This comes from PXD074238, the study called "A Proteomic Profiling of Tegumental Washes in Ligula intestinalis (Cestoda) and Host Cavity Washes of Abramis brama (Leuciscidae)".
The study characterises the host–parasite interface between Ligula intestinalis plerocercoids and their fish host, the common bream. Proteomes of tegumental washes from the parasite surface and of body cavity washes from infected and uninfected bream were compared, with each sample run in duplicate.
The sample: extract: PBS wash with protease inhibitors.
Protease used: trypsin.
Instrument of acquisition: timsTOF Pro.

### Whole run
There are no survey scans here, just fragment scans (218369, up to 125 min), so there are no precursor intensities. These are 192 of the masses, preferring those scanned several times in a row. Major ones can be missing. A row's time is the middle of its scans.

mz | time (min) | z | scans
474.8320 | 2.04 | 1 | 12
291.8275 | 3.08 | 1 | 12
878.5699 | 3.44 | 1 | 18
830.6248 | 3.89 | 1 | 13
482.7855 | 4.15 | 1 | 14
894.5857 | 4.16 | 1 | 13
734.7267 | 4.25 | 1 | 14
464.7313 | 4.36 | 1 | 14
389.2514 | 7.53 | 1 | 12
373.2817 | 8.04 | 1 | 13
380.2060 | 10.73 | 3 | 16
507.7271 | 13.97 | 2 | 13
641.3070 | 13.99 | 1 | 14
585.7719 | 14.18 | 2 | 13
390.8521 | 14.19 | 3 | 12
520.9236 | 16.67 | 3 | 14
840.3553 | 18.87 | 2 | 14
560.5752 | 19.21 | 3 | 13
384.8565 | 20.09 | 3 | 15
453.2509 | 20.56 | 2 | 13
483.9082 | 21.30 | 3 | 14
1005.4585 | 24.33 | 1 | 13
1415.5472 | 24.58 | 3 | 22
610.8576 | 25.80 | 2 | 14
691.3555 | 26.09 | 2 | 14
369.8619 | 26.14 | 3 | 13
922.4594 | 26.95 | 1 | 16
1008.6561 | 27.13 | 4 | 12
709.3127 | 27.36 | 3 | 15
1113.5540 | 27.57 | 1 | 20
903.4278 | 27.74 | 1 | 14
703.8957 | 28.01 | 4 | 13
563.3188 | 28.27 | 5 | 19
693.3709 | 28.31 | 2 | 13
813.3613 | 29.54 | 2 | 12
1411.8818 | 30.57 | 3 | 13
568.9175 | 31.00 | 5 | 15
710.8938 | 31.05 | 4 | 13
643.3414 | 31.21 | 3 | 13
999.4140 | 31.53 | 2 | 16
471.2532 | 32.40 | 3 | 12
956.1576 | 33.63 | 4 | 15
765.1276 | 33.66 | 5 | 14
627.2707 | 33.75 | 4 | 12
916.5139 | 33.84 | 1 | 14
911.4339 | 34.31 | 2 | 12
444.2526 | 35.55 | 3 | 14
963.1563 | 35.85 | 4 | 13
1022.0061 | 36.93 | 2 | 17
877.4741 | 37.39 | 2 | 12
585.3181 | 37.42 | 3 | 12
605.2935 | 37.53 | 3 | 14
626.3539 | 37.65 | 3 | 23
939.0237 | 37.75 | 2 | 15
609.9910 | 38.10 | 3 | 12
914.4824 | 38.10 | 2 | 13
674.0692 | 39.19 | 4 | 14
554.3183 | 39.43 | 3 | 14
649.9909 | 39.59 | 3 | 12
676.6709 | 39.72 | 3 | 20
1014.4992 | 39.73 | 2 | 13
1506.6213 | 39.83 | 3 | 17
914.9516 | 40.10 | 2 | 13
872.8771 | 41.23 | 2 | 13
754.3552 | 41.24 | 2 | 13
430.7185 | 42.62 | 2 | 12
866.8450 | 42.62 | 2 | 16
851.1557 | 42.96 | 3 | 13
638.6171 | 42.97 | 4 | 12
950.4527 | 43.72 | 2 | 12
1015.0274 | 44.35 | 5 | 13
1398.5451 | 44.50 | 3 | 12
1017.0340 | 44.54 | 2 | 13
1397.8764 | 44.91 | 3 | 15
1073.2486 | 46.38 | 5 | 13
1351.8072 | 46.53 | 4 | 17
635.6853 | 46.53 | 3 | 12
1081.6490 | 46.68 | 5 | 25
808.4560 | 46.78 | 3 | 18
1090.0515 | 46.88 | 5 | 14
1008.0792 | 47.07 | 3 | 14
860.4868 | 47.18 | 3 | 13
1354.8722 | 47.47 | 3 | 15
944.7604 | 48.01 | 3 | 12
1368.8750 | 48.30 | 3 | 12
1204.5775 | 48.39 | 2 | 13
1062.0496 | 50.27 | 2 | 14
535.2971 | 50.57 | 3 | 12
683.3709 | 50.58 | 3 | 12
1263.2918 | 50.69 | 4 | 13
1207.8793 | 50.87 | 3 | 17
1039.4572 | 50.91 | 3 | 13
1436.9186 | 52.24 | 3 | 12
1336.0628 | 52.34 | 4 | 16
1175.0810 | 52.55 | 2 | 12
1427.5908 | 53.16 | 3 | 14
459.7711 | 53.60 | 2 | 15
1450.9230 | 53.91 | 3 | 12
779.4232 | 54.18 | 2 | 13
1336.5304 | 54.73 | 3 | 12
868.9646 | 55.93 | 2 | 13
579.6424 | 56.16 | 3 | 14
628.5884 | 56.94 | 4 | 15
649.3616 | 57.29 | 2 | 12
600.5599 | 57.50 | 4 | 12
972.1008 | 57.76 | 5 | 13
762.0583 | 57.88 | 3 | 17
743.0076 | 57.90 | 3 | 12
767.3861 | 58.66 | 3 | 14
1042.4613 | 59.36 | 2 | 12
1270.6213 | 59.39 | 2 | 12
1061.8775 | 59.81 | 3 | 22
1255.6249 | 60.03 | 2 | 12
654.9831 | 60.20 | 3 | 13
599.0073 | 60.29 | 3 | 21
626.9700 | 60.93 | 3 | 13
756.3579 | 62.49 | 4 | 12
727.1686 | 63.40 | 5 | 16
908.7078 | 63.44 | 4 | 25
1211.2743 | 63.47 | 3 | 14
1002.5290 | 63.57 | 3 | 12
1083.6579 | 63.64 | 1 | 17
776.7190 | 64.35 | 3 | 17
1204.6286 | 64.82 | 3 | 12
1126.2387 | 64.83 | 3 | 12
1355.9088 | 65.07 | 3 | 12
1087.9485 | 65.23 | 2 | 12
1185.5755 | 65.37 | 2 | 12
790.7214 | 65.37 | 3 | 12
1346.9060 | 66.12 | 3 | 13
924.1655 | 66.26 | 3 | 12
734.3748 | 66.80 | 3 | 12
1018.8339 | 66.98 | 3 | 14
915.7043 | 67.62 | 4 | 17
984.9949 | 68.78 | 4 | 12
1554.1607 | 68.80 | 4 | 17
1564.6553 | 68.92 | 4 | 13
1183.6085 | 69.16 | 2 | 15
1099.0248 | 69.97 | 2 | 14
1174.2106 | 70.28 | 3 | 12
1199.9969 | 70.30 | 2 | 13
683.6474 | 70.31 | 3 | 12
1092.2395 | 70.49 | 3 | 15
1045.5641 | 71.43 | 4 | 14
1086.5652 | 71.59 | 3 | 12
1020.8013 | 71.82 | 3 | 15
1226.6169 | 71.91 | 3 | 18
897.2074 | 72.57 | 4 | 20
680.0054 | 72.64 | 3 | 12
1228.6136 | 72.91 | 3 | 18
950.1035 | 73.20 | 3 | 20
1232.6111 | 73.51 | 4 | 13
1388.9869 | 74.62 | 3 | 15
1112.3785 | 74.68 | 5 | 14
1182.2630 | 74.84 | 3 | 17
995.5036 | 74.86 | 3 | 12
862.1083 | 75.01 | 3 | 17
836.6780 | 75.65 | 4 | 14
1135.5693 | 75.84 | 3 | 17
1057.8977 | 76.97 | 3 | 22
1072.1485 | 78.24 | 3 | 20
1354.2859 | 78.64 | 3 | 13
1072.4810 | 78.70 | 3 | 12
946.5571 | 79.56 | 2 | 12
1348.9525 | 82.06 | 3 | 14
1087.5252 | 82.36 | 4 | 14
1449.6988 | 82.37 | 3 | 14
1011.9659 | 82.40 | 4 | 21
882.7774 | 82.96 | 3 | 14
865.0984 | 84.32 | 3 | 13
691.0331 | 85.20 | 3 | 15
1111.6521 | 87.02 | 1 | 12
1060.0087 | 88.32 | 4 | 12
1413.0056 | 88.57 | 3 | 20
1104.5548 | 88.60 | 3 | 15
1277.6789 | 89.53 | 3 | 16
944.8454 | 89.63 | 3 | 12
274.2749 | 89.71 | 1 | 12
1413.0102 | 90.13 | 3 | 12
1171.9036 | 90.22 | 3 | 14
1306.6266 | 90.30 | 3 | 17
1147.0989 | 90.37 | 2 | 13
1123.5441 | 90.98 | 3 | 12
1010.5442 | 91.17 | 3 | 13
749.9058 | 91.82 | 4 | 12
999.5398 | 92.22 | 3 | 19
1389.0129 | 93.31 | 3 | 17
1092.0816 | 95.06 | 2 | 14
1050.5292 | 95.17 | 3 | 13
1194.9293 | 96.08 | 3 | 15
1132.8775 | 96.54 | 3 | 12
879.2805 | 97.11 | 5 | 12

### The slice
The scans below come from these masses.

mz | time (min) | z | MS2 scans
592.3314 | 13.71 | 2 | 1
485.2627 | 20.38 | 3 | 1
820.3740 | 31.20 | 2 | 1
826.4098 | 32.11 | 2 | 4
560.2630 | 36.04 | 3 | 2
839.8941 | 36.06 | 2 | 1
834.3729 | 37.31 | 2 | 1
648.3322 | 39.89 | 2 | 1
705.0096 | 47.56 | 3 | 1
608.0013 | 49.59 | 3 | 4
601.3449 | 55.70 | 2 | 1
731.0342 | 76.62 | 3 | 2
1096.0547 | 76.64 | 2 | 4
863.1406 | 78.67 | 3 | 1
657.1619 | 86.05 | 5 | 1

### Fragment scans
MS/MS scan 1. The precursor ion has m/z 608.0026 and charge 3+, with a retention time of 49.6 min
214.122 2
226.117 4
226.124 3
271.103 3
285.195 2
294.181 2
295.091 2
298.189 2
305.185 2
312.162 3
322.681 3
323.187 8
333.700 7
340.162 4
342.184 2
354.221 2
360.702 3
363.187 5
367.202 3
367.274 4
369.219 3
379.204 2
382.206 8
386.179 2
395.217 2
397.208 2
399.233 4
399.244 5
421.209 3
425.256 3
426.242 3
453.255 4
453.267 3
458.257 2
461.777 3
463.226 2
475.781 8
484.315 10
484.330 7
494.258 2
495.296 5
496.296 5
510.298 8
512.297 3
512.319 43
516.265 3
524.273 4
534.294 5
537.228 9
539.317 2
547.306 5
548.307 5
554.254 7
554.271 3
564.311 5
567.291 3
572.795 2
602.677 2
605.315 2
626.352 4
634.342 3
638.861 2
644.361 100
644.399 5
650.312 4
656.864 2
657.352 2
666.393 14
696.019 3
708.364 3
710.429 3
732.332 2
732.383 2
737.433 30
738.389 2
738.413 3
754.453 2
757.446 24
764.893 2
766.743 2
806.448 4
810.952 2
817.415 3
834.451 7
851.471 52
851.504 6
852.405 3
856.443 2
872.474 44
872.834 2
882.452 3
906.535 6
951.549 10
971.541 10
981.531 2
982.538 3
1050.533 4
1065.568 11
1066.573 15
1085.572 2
Peptide matches:
- KGVNLPGANVDLPAVSE(+14.02)K, probability 45%
Peak identities: 226.12: int. PGA, 285.20: b3, 305.19: b6²⁺, 322.68: y6²⁺, 333.70: b7²⁺, 340.16: int. PGAN, 360.70: b8-NH3²⁺, 369.22: b8²⁺, 382.21: b4-NH3, 397.21: int. DLPA, 399.23: b4, 426.24: b9²⁺, 458.26: y4-H2O, 475.78: b10²⁺, 495.30: b5-NH3, 512.32: b5, 524.27: b11-H2O²⁺, 534.29: y10-H2O²⁺, 547.31: y5, 554.25: int. PGANVD, 626.35: y6-H2O, 644.36: y6, 666.39: b7, 737.43: b8, 757.45: y7, 834.45: b9-NH3, 851.47: b9, 872.47: y8, 971.54: y9, 1065.57: b11, 1085.57: y10

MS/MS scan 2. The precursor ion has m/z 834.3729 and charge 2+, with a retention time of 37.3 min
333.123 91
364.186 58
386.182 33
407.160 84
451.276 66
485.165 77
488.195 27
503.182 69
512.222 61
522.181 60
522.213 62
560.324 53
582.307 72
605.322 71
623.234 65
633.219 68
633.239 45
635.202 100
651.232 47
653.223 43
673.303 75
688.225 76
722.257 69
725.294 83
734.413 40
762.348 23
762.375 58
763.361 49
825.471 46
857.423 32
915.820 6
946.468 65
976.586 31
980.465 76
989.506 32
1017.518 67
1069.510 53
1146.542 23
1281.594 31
Peptide matches:
- (+27.99)-NYTDEAIASDNDAIK, probability 40%
Peak identities: 407.16: b3, 522.18: b4, 633.22: b5-H2O, 651.23: b5, 673.30: y13-NH3²⁺, 722.26: b6, 762.38: y7, 763.36: y14²⁺, 946.47: y9, 1017.52: y10, 1146.54: y11

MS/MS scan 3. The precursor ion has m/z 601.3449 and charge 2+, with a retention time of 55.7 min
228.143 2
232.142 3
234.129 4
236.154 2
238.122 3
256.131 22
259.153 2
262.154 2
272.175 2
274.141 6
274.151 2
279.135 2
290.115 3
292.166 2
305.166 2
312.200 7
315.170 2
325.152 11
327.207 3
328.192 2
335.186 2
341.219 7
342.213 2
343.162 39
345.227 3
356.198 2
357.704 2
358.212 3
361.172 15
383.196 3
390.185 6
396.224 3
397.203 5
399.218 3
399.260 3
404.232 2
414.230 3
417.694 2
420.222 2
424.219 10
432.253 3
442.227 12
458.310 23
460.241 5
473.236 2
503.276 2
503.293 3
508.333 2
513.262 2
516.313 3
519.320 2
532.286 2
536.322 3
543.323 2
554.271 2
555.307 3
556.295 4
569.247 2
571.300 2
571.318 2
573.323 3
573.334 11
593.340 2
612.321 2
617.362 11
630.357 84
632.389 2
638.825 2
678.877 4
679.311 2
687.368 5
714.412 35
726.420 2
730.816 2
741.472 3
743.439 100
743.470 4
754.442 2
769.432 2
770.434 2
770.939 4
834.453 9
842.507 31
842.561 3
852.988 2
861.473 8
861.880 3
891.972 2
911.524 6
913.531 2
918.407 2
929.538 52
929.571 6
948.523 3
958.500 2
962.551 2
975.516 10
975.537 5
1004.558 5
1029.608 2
Peptide matches:
- ATVSVLGDLLGR isolated at M+1, probability 99%
Peak identities: 232.14: y2, 328.19: y3-NH3, 345.23: y3, 399.26: int. VSVL, 458.31: y4, 573.33: y5, 630.36: y6, 726.42: y7-NH3, 743.44: y7, 842.51: y8, 911.52: y9-H2O, 929.54: y9

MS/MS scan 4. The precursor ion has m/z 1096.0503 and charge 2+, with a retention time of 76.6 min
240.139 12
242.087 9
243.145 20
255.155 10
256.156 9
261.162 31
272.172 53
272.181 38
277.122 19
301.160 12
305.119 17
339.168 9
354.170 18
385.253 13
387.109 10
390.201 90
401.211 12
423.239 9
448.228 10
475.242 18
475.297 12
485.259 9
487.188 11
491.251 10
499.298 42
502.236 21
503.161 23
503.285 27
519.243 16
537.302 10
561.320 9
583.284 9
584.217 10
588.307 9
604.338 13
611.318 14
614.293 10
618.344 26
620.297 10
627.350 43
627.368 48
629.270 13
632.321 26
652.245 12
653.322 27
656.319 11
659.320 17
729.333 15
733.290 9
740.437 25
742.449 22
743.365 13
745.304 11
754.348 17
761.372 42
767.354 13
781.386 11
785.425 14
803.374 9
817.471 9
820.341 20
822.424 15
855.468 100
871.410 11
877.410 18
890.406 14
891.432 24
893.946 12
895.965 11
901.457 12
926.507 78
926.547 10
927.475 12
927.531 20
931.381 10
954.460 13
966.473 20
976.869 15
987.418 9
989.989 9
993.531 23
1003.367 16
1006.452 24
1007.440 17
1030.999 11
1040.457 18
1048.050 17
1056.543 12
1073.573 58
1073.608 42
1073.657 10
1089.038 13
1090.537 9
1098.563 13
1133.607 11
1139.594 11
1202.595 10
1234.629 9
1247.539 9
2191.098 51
Peptide matches:
- LFELEEEDLFADIQNLPR, probability 99%
Peak identities: 243.15: b2-H2O, 261.16: b2, 272.17: y2, 385.25: y3, 390.20: b3, 499.30: y4, 503.16: int. EEED, 503.29: b4, 519.24: int. FELE, 627.35: y5, 632.32: b5, 740.44: y6, 743.37: b6-H2O, 761.37: b6, 855.47: y7, 890.41: b7, 901.46: y15²⁺, 926.51: y8, 987.42: b8-H2O, 1031.00: y17-NH3²⁺, 1056.54: y9-NH3, 1073.57: y9, 2191.10: prec

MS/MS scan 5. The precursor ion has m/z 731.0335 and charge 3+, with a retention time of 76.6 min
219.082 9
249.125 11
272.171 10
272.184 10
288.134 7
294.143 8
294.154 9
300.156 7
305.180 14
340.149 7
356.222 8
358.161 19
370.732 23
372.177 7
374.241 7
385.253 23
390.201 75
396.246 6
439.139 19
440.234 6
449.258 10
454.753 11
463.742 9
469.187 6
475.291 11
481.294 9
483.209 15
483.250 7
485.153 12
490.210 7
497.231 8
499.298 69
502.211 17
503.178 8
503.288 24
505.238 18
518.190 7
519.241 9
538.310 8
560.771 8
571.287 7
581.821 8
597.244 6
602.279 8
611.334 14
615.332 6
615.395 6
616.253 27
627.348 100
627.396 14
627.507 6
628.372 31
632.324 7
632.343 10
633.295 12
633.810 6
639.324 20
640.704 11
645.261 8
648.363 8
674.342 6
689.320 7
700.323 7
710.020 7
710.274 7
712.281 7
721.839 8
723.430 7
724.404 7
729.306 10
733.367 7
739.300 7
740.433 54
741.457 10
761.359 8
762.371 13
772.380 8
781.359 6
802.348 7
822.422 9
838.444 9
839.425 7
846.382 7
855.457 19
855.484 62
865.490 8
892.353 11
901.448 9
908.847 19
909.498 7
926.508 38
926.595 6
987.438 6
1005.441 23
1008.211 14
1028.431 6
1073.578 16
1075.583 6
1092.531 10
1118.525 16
Same neutral mass as scan 4, in a different charge state and at about the same time. Recurring here: that scan's y3, y4, y5, y6, y7, y8, y9 and y15²⁺.
Peptide matches:
- LFELEEEDLFADIQNLPR, probability 99%
Peak identities: 272.17: y2, 300.16: int. ADI, 340.15: int. EDL-H2O, 358.16: int. EDL, 372.18: int. ELE, 385.25: y3, 390.20: b3, 454.75: y8-H2O²⁺, 475.29: a4, 499.30: y4, 503.29: b4, 519.24: int. FELE, 627.35: y5, 632.32: b5, 740.43: y6, 761.36: b6, 838.44: y7-NH3, 855.46: y7, 901.45: y15²⁺, 926.51: y8, 987.44: b8-H2O, 1005.44: b8, 1073.58: y9, 1118.53: b9

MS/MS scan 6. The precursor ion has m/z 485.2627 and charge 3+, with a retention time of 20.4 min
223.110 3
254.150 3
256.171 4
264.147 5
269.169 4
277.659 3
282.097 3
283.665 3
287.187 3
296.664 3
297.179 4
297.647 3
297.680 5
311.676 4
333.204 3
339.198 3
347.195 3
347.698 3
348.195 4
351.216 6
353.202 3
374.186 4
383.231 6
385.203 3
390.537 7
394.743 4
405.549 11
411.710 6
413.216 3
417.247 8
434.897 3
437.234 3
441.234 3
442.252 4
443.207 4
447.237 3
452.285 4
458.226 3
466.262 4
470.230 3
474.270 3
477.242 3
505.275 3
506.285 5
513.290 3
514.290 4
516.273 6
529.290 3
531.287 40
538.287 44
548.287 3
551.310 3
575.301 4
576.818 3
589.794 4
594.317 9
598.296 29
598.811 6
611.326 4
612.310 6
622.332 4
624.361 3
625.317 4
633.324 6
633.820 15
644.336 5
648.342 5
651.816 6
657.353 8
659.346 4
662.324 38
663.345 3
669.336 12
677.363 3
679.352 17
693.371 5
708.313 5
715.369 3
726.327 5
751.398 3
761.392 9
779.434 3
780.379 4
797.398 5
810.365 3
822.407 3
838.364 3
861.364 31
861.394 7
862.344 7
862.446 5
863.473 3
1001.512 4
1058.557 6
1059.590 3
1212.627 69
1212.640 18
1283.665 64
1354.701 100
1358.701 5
Peptide matches:
- VAAHGRTVMGGLER, probability 99%
Peak identities: 296.66: b6²⁺, 347.20: b7²⁺, 417.25: y3, 474.27: y4, 529.29: y10-H2O²⁺, 531.29: y5, 538.29: y10²⁺, 575.30: b6-NH3, 598.30: y11-NH3²⁺, 633.32: y12-H2O²⁺, 633.82: y12-NH3²⁺, 662.32: y6, 669.34: y13-NH3²⁺, 693.37: b7, 761.39: y7, 862.45: y8, 1001.51: y9-NH3, 1058.56: y10-NH3, 1212.63: y11, 1283.67: y12, 1354.70: y13

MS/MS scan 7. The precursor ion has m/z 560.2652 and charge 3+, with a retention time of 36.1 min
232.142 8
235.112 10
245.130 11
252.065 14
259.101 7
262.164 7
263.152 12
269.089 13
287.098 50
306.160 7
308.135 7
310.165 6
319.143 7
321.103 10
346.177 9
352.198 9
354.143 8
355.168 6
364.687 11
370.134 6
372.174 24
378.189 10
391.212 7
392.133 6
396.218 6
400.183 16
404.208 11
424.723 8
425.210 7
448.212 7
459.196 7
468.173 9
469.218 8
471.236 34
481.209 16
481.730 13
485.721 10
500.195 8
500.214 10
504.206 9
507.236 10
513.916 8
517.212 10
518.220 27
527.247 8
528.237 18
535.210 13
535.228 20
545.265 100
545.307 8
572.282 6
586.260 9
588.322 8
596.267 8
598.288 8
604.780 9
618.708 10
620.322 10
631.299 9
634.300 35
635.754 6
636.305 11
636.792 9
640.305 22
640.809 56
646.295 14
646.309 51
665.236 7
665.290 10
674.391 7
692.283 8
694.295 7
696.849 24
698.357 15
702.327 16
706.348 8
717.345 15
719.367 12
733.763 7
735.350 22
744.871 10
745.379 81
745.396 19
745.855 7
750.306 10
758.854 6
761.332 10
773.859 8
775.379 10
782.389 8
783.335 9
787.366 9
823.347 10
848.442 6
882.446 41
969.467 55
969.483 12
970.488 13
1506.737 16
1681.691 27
Peptide matches:
- DGNLYFP(+15.99)HATVADSR, probability 45%
- DGNLYFPH(+15.99)ATVADSR, probability 25%
Peak identities under the best match: 259.10: a3, 269.09: b3-H2O, 287.10: b3, 400.18: b4, 448.21: y4, 507.24: b9-H2O²⁺, 631.30: y6-NH3, 640.31: y11²⁺, 696.85: y12²⁺, 719.37: y7, 744.87: y13-H2O²⁺, 773.86: y14-NH3²⁺, 782.39: y14²⁺, 823.35: b7, 969.47: y9, 1506.74: y13

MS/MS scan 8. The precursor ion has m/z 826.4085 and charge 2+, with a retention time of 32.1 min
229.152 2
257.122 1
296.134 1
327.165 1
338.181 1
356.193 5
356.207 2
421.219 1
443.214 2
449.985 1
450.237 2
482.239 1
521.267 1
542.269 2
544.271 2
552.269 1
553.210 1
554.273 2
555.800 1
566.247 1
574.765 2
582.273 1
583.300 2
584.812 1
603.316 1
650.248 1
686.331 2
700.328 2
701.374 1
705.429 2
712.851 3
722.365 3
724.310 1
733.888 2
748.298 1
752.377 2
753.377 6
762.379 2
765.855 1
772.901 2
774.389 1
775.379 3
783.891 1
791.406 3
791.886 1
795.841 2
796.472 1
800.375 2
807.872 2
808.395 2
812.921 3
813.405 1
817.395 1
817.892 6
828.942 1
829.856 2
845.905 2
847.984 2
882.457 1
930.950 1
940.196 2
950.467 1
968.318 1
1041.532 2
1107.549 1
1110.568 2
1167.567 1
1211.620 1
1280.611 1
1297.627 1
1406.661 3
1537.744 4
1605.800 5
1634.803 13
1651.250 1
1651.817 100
Peptide matches: unknown

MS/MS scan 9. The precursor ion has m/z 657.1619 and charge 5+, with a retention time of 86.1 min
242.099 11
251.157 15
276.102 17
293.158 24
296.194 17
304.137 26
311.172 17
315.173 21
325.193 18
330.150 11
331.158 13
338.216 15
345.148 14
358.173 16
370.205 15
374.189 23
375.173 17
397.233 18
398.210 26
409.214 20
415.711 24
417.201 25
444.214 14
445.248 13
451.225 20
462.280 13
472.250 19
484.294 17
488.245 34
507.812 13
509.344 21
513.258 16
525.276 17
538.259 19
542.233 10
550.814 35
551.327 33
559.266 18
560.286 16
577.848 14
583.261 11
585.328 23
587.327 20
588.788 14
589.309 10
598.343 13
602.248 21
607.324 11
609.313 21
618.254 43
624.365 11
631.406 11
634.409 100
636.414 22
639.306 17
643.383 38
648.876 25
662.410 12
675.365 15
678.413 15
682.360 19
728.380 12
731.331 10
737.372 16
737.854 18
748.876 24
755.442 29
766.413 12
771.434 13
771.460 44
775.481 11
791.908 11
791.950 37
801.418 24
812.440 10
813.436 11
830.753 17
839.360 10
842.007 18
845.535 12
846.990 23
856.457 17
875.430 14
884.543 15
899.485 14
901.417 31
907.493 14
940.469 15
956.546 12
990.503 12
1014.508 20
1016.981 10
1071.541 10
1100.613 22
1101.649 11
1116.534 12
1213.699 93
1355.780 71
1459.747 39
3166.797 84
Peptide matches:
- TIMGAVGEAVSKIDDLVGGLAALSELHAFKLR, probability 60%
Peak identities: 451.23: int. ELHA, 550.81: y9²⁺, 598.34: y10-H2O²⁺, 634.41: y5, 771.46: y6, 791.91: b16-H2O²⁺, 791.95: y15²⁺, 884.54: y7, 1100.61: y9, 1213.70: y10, 1355.78: y12

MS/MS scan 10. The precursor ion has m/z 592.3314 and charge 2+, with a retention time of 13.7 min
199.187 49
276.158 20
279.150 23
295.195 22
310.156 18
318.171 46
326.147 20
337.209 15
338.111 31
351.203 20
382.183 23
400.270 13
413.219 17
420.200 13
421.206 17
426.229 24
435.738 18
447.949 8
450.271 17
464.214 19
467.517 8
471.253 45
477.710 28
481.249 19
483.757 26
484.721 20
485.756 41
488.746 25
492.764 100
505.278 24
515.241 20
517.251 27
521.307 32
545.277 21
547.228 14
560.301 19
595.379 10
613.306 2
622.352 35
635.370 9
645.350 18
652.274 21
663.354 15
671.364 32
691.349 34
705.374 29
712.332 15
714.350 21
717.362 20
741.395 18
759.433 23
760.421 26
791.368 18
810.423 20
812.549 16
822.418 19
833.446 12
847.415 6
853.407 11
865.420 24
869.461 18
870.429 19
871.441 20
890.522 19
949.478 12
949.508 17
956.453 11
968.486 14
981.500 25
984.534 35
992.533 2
Peptide matches:
- KAPQHTAVGFK, probability 60%
Peak identities: 351.20: y3, 450.27: y4, 483.76: y9-H2O²⁺, 492.76: y9²⁺, 521.31: y5, 545.28: b5-NH3, 622.35: y6, 645.35: b6-H2O, 663.35: b6, 717.36: b7-NH3, 741.40: y7-H2O, 869.46: y8-H2O, 984.53: y9

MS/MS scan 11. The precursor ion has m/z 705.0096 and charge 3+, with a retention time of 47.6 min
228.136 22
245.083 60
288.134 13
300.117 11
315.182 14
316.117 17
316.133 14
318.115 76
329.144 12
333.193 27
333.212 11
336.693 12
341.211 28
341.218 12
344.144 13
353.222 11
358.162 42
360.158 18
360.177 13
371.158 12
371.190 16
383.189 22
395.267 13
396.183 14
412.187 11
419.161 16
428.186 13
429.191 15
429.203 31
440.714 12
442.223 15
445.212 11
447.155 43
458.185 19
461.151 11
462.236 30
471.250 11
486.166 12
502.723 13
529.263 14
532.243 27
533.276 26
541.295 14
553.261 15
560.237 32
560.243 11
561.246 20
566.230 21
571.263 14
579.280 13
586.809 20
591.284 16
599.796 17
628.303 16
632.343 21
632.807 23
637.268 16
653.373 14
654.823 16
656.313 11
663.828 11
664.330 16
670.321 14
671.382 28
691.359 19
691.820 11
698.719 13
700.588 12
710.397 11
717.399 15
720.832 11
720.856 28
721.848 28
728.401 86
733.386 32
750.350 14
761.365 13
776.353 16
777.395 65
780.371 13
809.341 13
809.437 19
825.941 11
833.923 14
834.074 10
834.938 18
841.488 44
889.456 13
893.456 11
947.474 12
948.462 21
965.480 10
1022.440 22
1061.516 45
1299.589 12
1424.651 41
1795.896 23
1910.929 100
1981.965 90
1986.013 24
Peptide matches:
- MADELINAGHADAATVAEWK, probability 99%
Peak identities: 315.18: y2-H2O, 316.12: int. ADE, 318.12: b3, 329.14: int. ADAA, 333.19: y2, 341.22: int. LIN, 358.16: int. DEL, 419.16: a4, 445.21: y3-NH3, 447.16: b4, 462.24: y3, 471.25: int. DELI, 532.24: a5, 533.28: y4, 553.26: b11-H2O²⁺, 560.24: b5, 591.28: y11-NH3²⁺, 599.80: y11²⁺, 628.30: y12²⁺, 632.34: y5, 654.82: y13-H2O²⁺, 663.83: y13²⁺, 664.33: y13²⁺ M+1, 720.86: y14²⁺, 733.39: y6, 777.40: y15²⁺, 833.92: y16²⁺, 889.46: y17-H2O²⁺, 1061.52: y10, 1795.90: y17, 1910.93: y18, 1981.97: y19

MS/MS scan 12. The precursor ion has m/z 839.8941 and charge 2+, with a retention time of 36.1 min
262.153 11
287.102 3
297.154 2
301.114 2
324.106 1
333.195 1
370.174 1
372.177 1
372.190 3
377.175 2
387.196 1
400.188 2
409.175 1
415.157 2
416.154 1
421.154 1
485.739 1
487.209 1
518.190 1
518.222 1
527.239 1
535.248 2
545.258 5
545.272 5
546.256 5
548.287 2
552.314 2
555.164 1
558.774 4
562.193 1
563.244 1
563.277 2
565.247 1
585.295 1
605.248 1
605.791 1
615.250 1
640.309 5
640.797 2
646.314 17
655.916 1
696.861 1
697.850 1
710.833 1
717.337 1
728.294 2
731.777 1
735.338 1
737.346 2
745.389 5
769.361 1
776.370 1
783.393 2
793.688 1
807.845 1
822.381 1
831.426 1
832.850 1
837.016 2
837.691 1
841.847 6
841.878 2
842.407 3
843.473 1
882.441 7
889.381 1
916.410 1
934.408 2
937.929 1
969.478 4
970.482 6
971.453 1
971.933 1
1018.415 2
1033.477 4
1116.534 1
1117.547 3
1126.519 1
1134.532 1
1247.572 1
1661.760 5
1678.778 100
Peptide matches: unknown

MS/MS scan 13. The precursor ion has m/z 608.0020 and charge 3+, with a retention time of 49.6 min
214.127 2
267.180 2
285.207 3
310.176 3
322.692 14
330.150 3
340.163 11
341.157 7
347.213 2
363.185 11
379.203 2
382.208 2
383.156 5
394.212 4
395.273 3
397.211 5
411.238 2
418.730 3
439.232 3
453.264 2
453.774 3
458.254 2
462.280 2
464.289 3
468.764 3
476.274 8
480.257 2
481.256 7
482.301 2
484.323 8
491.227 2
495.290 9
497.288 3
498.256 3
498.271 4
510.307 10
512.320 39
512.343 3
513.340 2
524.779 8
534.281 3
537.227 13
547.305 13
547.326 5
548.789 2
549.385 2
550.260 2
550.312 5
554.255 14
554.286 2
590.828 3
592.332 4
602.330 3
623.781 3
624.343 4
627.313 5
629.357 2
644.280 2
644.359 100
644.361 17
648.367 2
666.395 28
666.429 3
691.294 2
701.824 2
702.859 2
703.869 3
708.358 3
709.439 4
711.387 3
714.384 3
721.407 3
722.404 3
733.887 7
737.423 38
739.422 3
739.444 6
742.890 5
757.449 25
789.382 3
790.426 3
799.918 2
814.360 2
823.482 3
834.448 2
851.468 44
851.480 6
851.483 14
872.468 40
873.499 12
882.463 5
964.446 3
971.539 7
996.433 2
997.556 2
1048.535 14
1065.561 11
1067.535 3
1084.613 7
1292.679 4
Peptide matches:
- KGVNLPGANVDLPAVSE(+14.02)K, probability 60%
Peak identities: 267.18: b3-H2O, 340.16: int. PGAN, 382.21: b4-NH3, 439.23: int. PGANV, 458.25: y4-H2O, 476.27: y4, 484.32: a5, 495.29: b5-NH3, 498.26: int. PAVSE(+14.02), 512.32: b5, 524.78: b11-NH3²⁺, 534.28: y10-H2O²⁺, 547.31: y5, 554.26: int. PGANVD, 602.33: prec-NH3³⁺, 629.36: b13-H2O²⁺, 644.36: y6, 666.40: b7, 703.87: y14-NH3²⁺, 737.42: b8, 739.44: y7-H2O, 757.45: y7, 823.48: a9, 834.45: b9-NH3, 851.47: b9, 872.47: y8, 971.54: y9, 1048.54: b11-NH3, 1065.56: b11, 1292.68: y13-H2O

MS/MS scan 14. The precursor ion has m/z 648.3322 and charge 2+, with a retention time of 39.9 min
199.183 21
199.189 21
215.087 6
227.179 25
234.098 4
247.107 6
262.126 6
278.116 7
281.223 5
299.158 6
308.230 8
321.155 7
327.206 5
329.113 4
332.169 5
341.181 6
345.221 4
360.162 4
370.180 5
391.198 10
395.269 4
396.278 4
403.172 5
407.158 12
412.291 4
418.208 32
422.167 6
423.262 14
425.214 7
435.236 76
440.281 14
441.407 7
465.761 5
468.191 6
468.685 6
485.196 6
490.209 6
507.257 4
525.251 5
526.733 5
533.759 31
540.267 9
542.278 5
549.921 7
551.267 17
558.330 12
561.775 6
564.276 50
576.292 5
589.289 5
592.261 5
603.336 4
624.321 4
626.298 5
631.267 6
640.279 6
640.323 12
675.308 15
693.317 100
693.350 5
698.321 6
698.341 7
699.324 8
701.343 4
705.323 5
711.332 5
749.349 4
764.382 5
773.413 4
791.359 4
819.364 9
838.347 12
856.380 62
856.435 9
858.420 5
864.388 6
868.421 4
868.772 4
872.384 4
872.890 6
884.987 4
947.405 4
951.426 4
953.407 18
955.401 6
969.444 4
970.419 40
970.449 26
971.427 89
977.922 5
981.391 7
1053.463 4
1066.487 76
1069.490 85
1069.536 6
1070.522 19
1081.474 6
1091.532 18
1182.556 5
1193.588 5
Peptide matches:
- LLVNYEEPYR, probability 99%
Peak identities: 199.18: a2, 227.18: b2, 308.23: b3-H2O, 321.16: y2-NH3, 412.29: a4, 418.21: y3-NH3, 423.26: b4-NH3, 435.24: y3, 440.28: b4, 526.73: y8-NH3²⁺, 564.28: y4, 675.31: y5-H2O, 693.32: y5, 856.38: y6, 953.41: y7-NH3, 970.42: y7, 1069.49: y8, 1182.56: y9

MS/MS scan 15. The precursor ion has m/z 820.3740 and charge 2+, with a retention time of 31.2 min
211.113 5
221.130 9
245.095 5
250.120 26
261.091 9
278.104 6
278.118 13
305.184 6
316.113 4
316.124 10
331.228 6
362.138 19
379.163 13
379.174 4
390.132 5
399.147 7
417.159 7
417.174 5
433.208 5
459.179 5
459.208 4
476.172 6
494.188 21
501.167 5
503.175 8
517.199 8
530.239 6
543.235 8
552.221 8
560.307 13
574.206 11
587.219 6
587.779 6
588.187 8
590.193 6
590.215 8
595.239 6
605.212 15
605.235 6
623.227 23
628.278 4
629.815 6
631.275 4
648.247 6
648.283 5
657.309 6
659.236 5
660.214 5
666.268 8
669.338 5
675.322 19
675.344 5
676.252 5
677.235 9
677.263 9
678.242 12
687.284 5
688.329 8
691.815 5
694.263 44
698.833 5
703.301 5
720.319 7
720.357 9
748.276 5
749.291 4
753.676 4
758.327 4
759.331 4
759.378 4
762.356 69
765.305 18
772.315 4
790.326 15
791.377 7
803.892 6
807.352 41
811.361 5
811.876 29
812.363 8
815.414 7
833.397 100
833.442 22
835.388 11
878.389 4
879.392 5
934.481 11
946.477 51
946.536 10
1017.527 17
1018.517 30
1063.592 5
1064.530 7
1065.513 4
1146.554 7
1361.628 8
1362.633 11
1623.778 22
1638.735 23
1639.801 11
Peptide matches:
- NYTDEAIASDNDAIK, probability 99%
Peak identities: 250.12: a2, 261.09: b2-NH3, 278.12: b2, 316.11: int. DEA, 331.23: y3, 362.14: b3-NH3, 379.16: b3, 417.16: int. TDEA, 476.17: b4-H2O, 494.19: b4, 560.31: y5, 605.21: b5-H2O, 623.23: b5, 657.31: y6-H2O, 666.27: a6, 675.32: y6, 676.25: b6-H2O, 677.24: b6-NH3, 694.26: b6, 762.36: y7, 790.33: b7-NH3, 807.35: b7, 811.36: prec-H2O²⁺, 811.88: prec-NH3²⁺, 833.40: y8, 878.39: b8, 946.48: y9, 1017.53: y10, 1146.55: y11, 1362.63: y13

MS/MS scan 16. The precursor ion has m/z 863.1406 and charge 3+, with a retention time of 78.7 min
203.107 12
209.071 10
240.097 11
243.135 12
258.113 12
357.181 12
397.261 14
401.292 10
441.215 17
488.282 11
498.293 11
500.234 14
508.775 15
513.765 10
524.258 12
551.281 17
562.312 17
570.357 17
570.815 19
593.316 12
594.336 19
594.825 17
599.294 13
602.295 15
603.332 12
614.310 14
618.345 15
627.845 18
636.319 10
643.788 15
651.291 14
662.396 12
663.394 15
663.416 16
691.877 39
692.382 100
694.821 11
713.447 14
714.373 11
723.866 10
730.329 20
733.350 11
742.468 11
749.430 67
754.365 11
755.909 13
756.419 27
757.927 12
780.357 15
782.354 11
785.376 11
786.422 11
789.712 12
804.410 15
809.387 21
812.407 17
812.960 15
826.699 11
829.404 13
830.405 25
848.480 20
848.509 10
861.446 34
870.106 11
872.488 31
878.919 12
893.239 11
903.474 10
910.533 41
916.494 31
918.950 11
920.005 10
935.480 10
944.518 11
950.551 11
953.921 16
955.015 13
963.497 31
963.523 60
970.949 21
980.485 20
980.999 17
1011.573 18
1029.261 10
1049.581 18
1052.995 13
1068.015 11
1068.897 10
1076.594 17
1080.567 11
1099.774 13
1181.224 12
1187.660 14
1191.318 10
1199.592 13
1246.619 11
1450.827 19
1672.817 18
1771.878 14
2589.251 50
Peptide matches:
- KLENLQALTELEQLDVSFNLLR isolated at M+1, probability 90%
Peak identities: 243.14: b4²⁺, 401.29: y3, 488.28: int. FNLL, 500.23: int. ELEQ, 562.31: b10-NH3²⁺, 570.82: b10²⁺, 618.35: b11-H2O²⁺, 662.40: y5, 663.39: y5 M+1, 691.88: b12²⁺, 692.38: b12²⁺ M+1, 749.43: y6, 755.91: b13²⁺, 848.51: y7, 861.45: b15-NH3²⁺, 910.53: b8, 963.52: y8, 1011.57: b9, 1076.59: y9, 1187.66: y10-NH3

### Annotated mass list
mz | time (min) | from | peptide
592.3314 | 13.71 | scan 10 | KAPQHTAVGFK (uncertain)
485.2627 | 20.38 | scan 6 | VAAHGRTVMGGLER
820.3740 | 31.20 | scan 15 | NYTDEAIASDNDAIK
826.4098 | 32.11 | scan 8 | unknown
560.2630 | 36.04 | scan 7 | DGNLYFP(+15.99)HATVADSR (only a guess)
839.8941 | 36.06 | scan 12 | unknown
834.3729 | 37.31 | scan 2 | (+27.99)-NYTDEAIASDNDAIK (only a guess)
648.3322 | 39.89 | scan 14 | LLVNYEEPYR
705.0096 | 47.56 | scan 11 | MADELINAGHADAATVAEWK
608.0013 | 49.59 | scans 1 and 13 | KGVNLPGANVDLPAVSE(+14.02)K (uncertain)
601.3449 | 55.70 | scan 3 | ATVSVLGDLLGR isolated at M+1
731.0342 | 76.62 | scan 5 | LFELEEEDLFADIQNLPR
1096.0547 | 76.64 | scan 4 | LFELEEEDLFADIQNLPR
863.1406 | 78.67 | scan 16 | KLENLQALTELEQLDVSFNLLR isolated at M+1
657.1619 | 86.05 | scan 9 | TIMGAVGEAVSKIDDLVGGLAALSELHAFKLR (uncertain)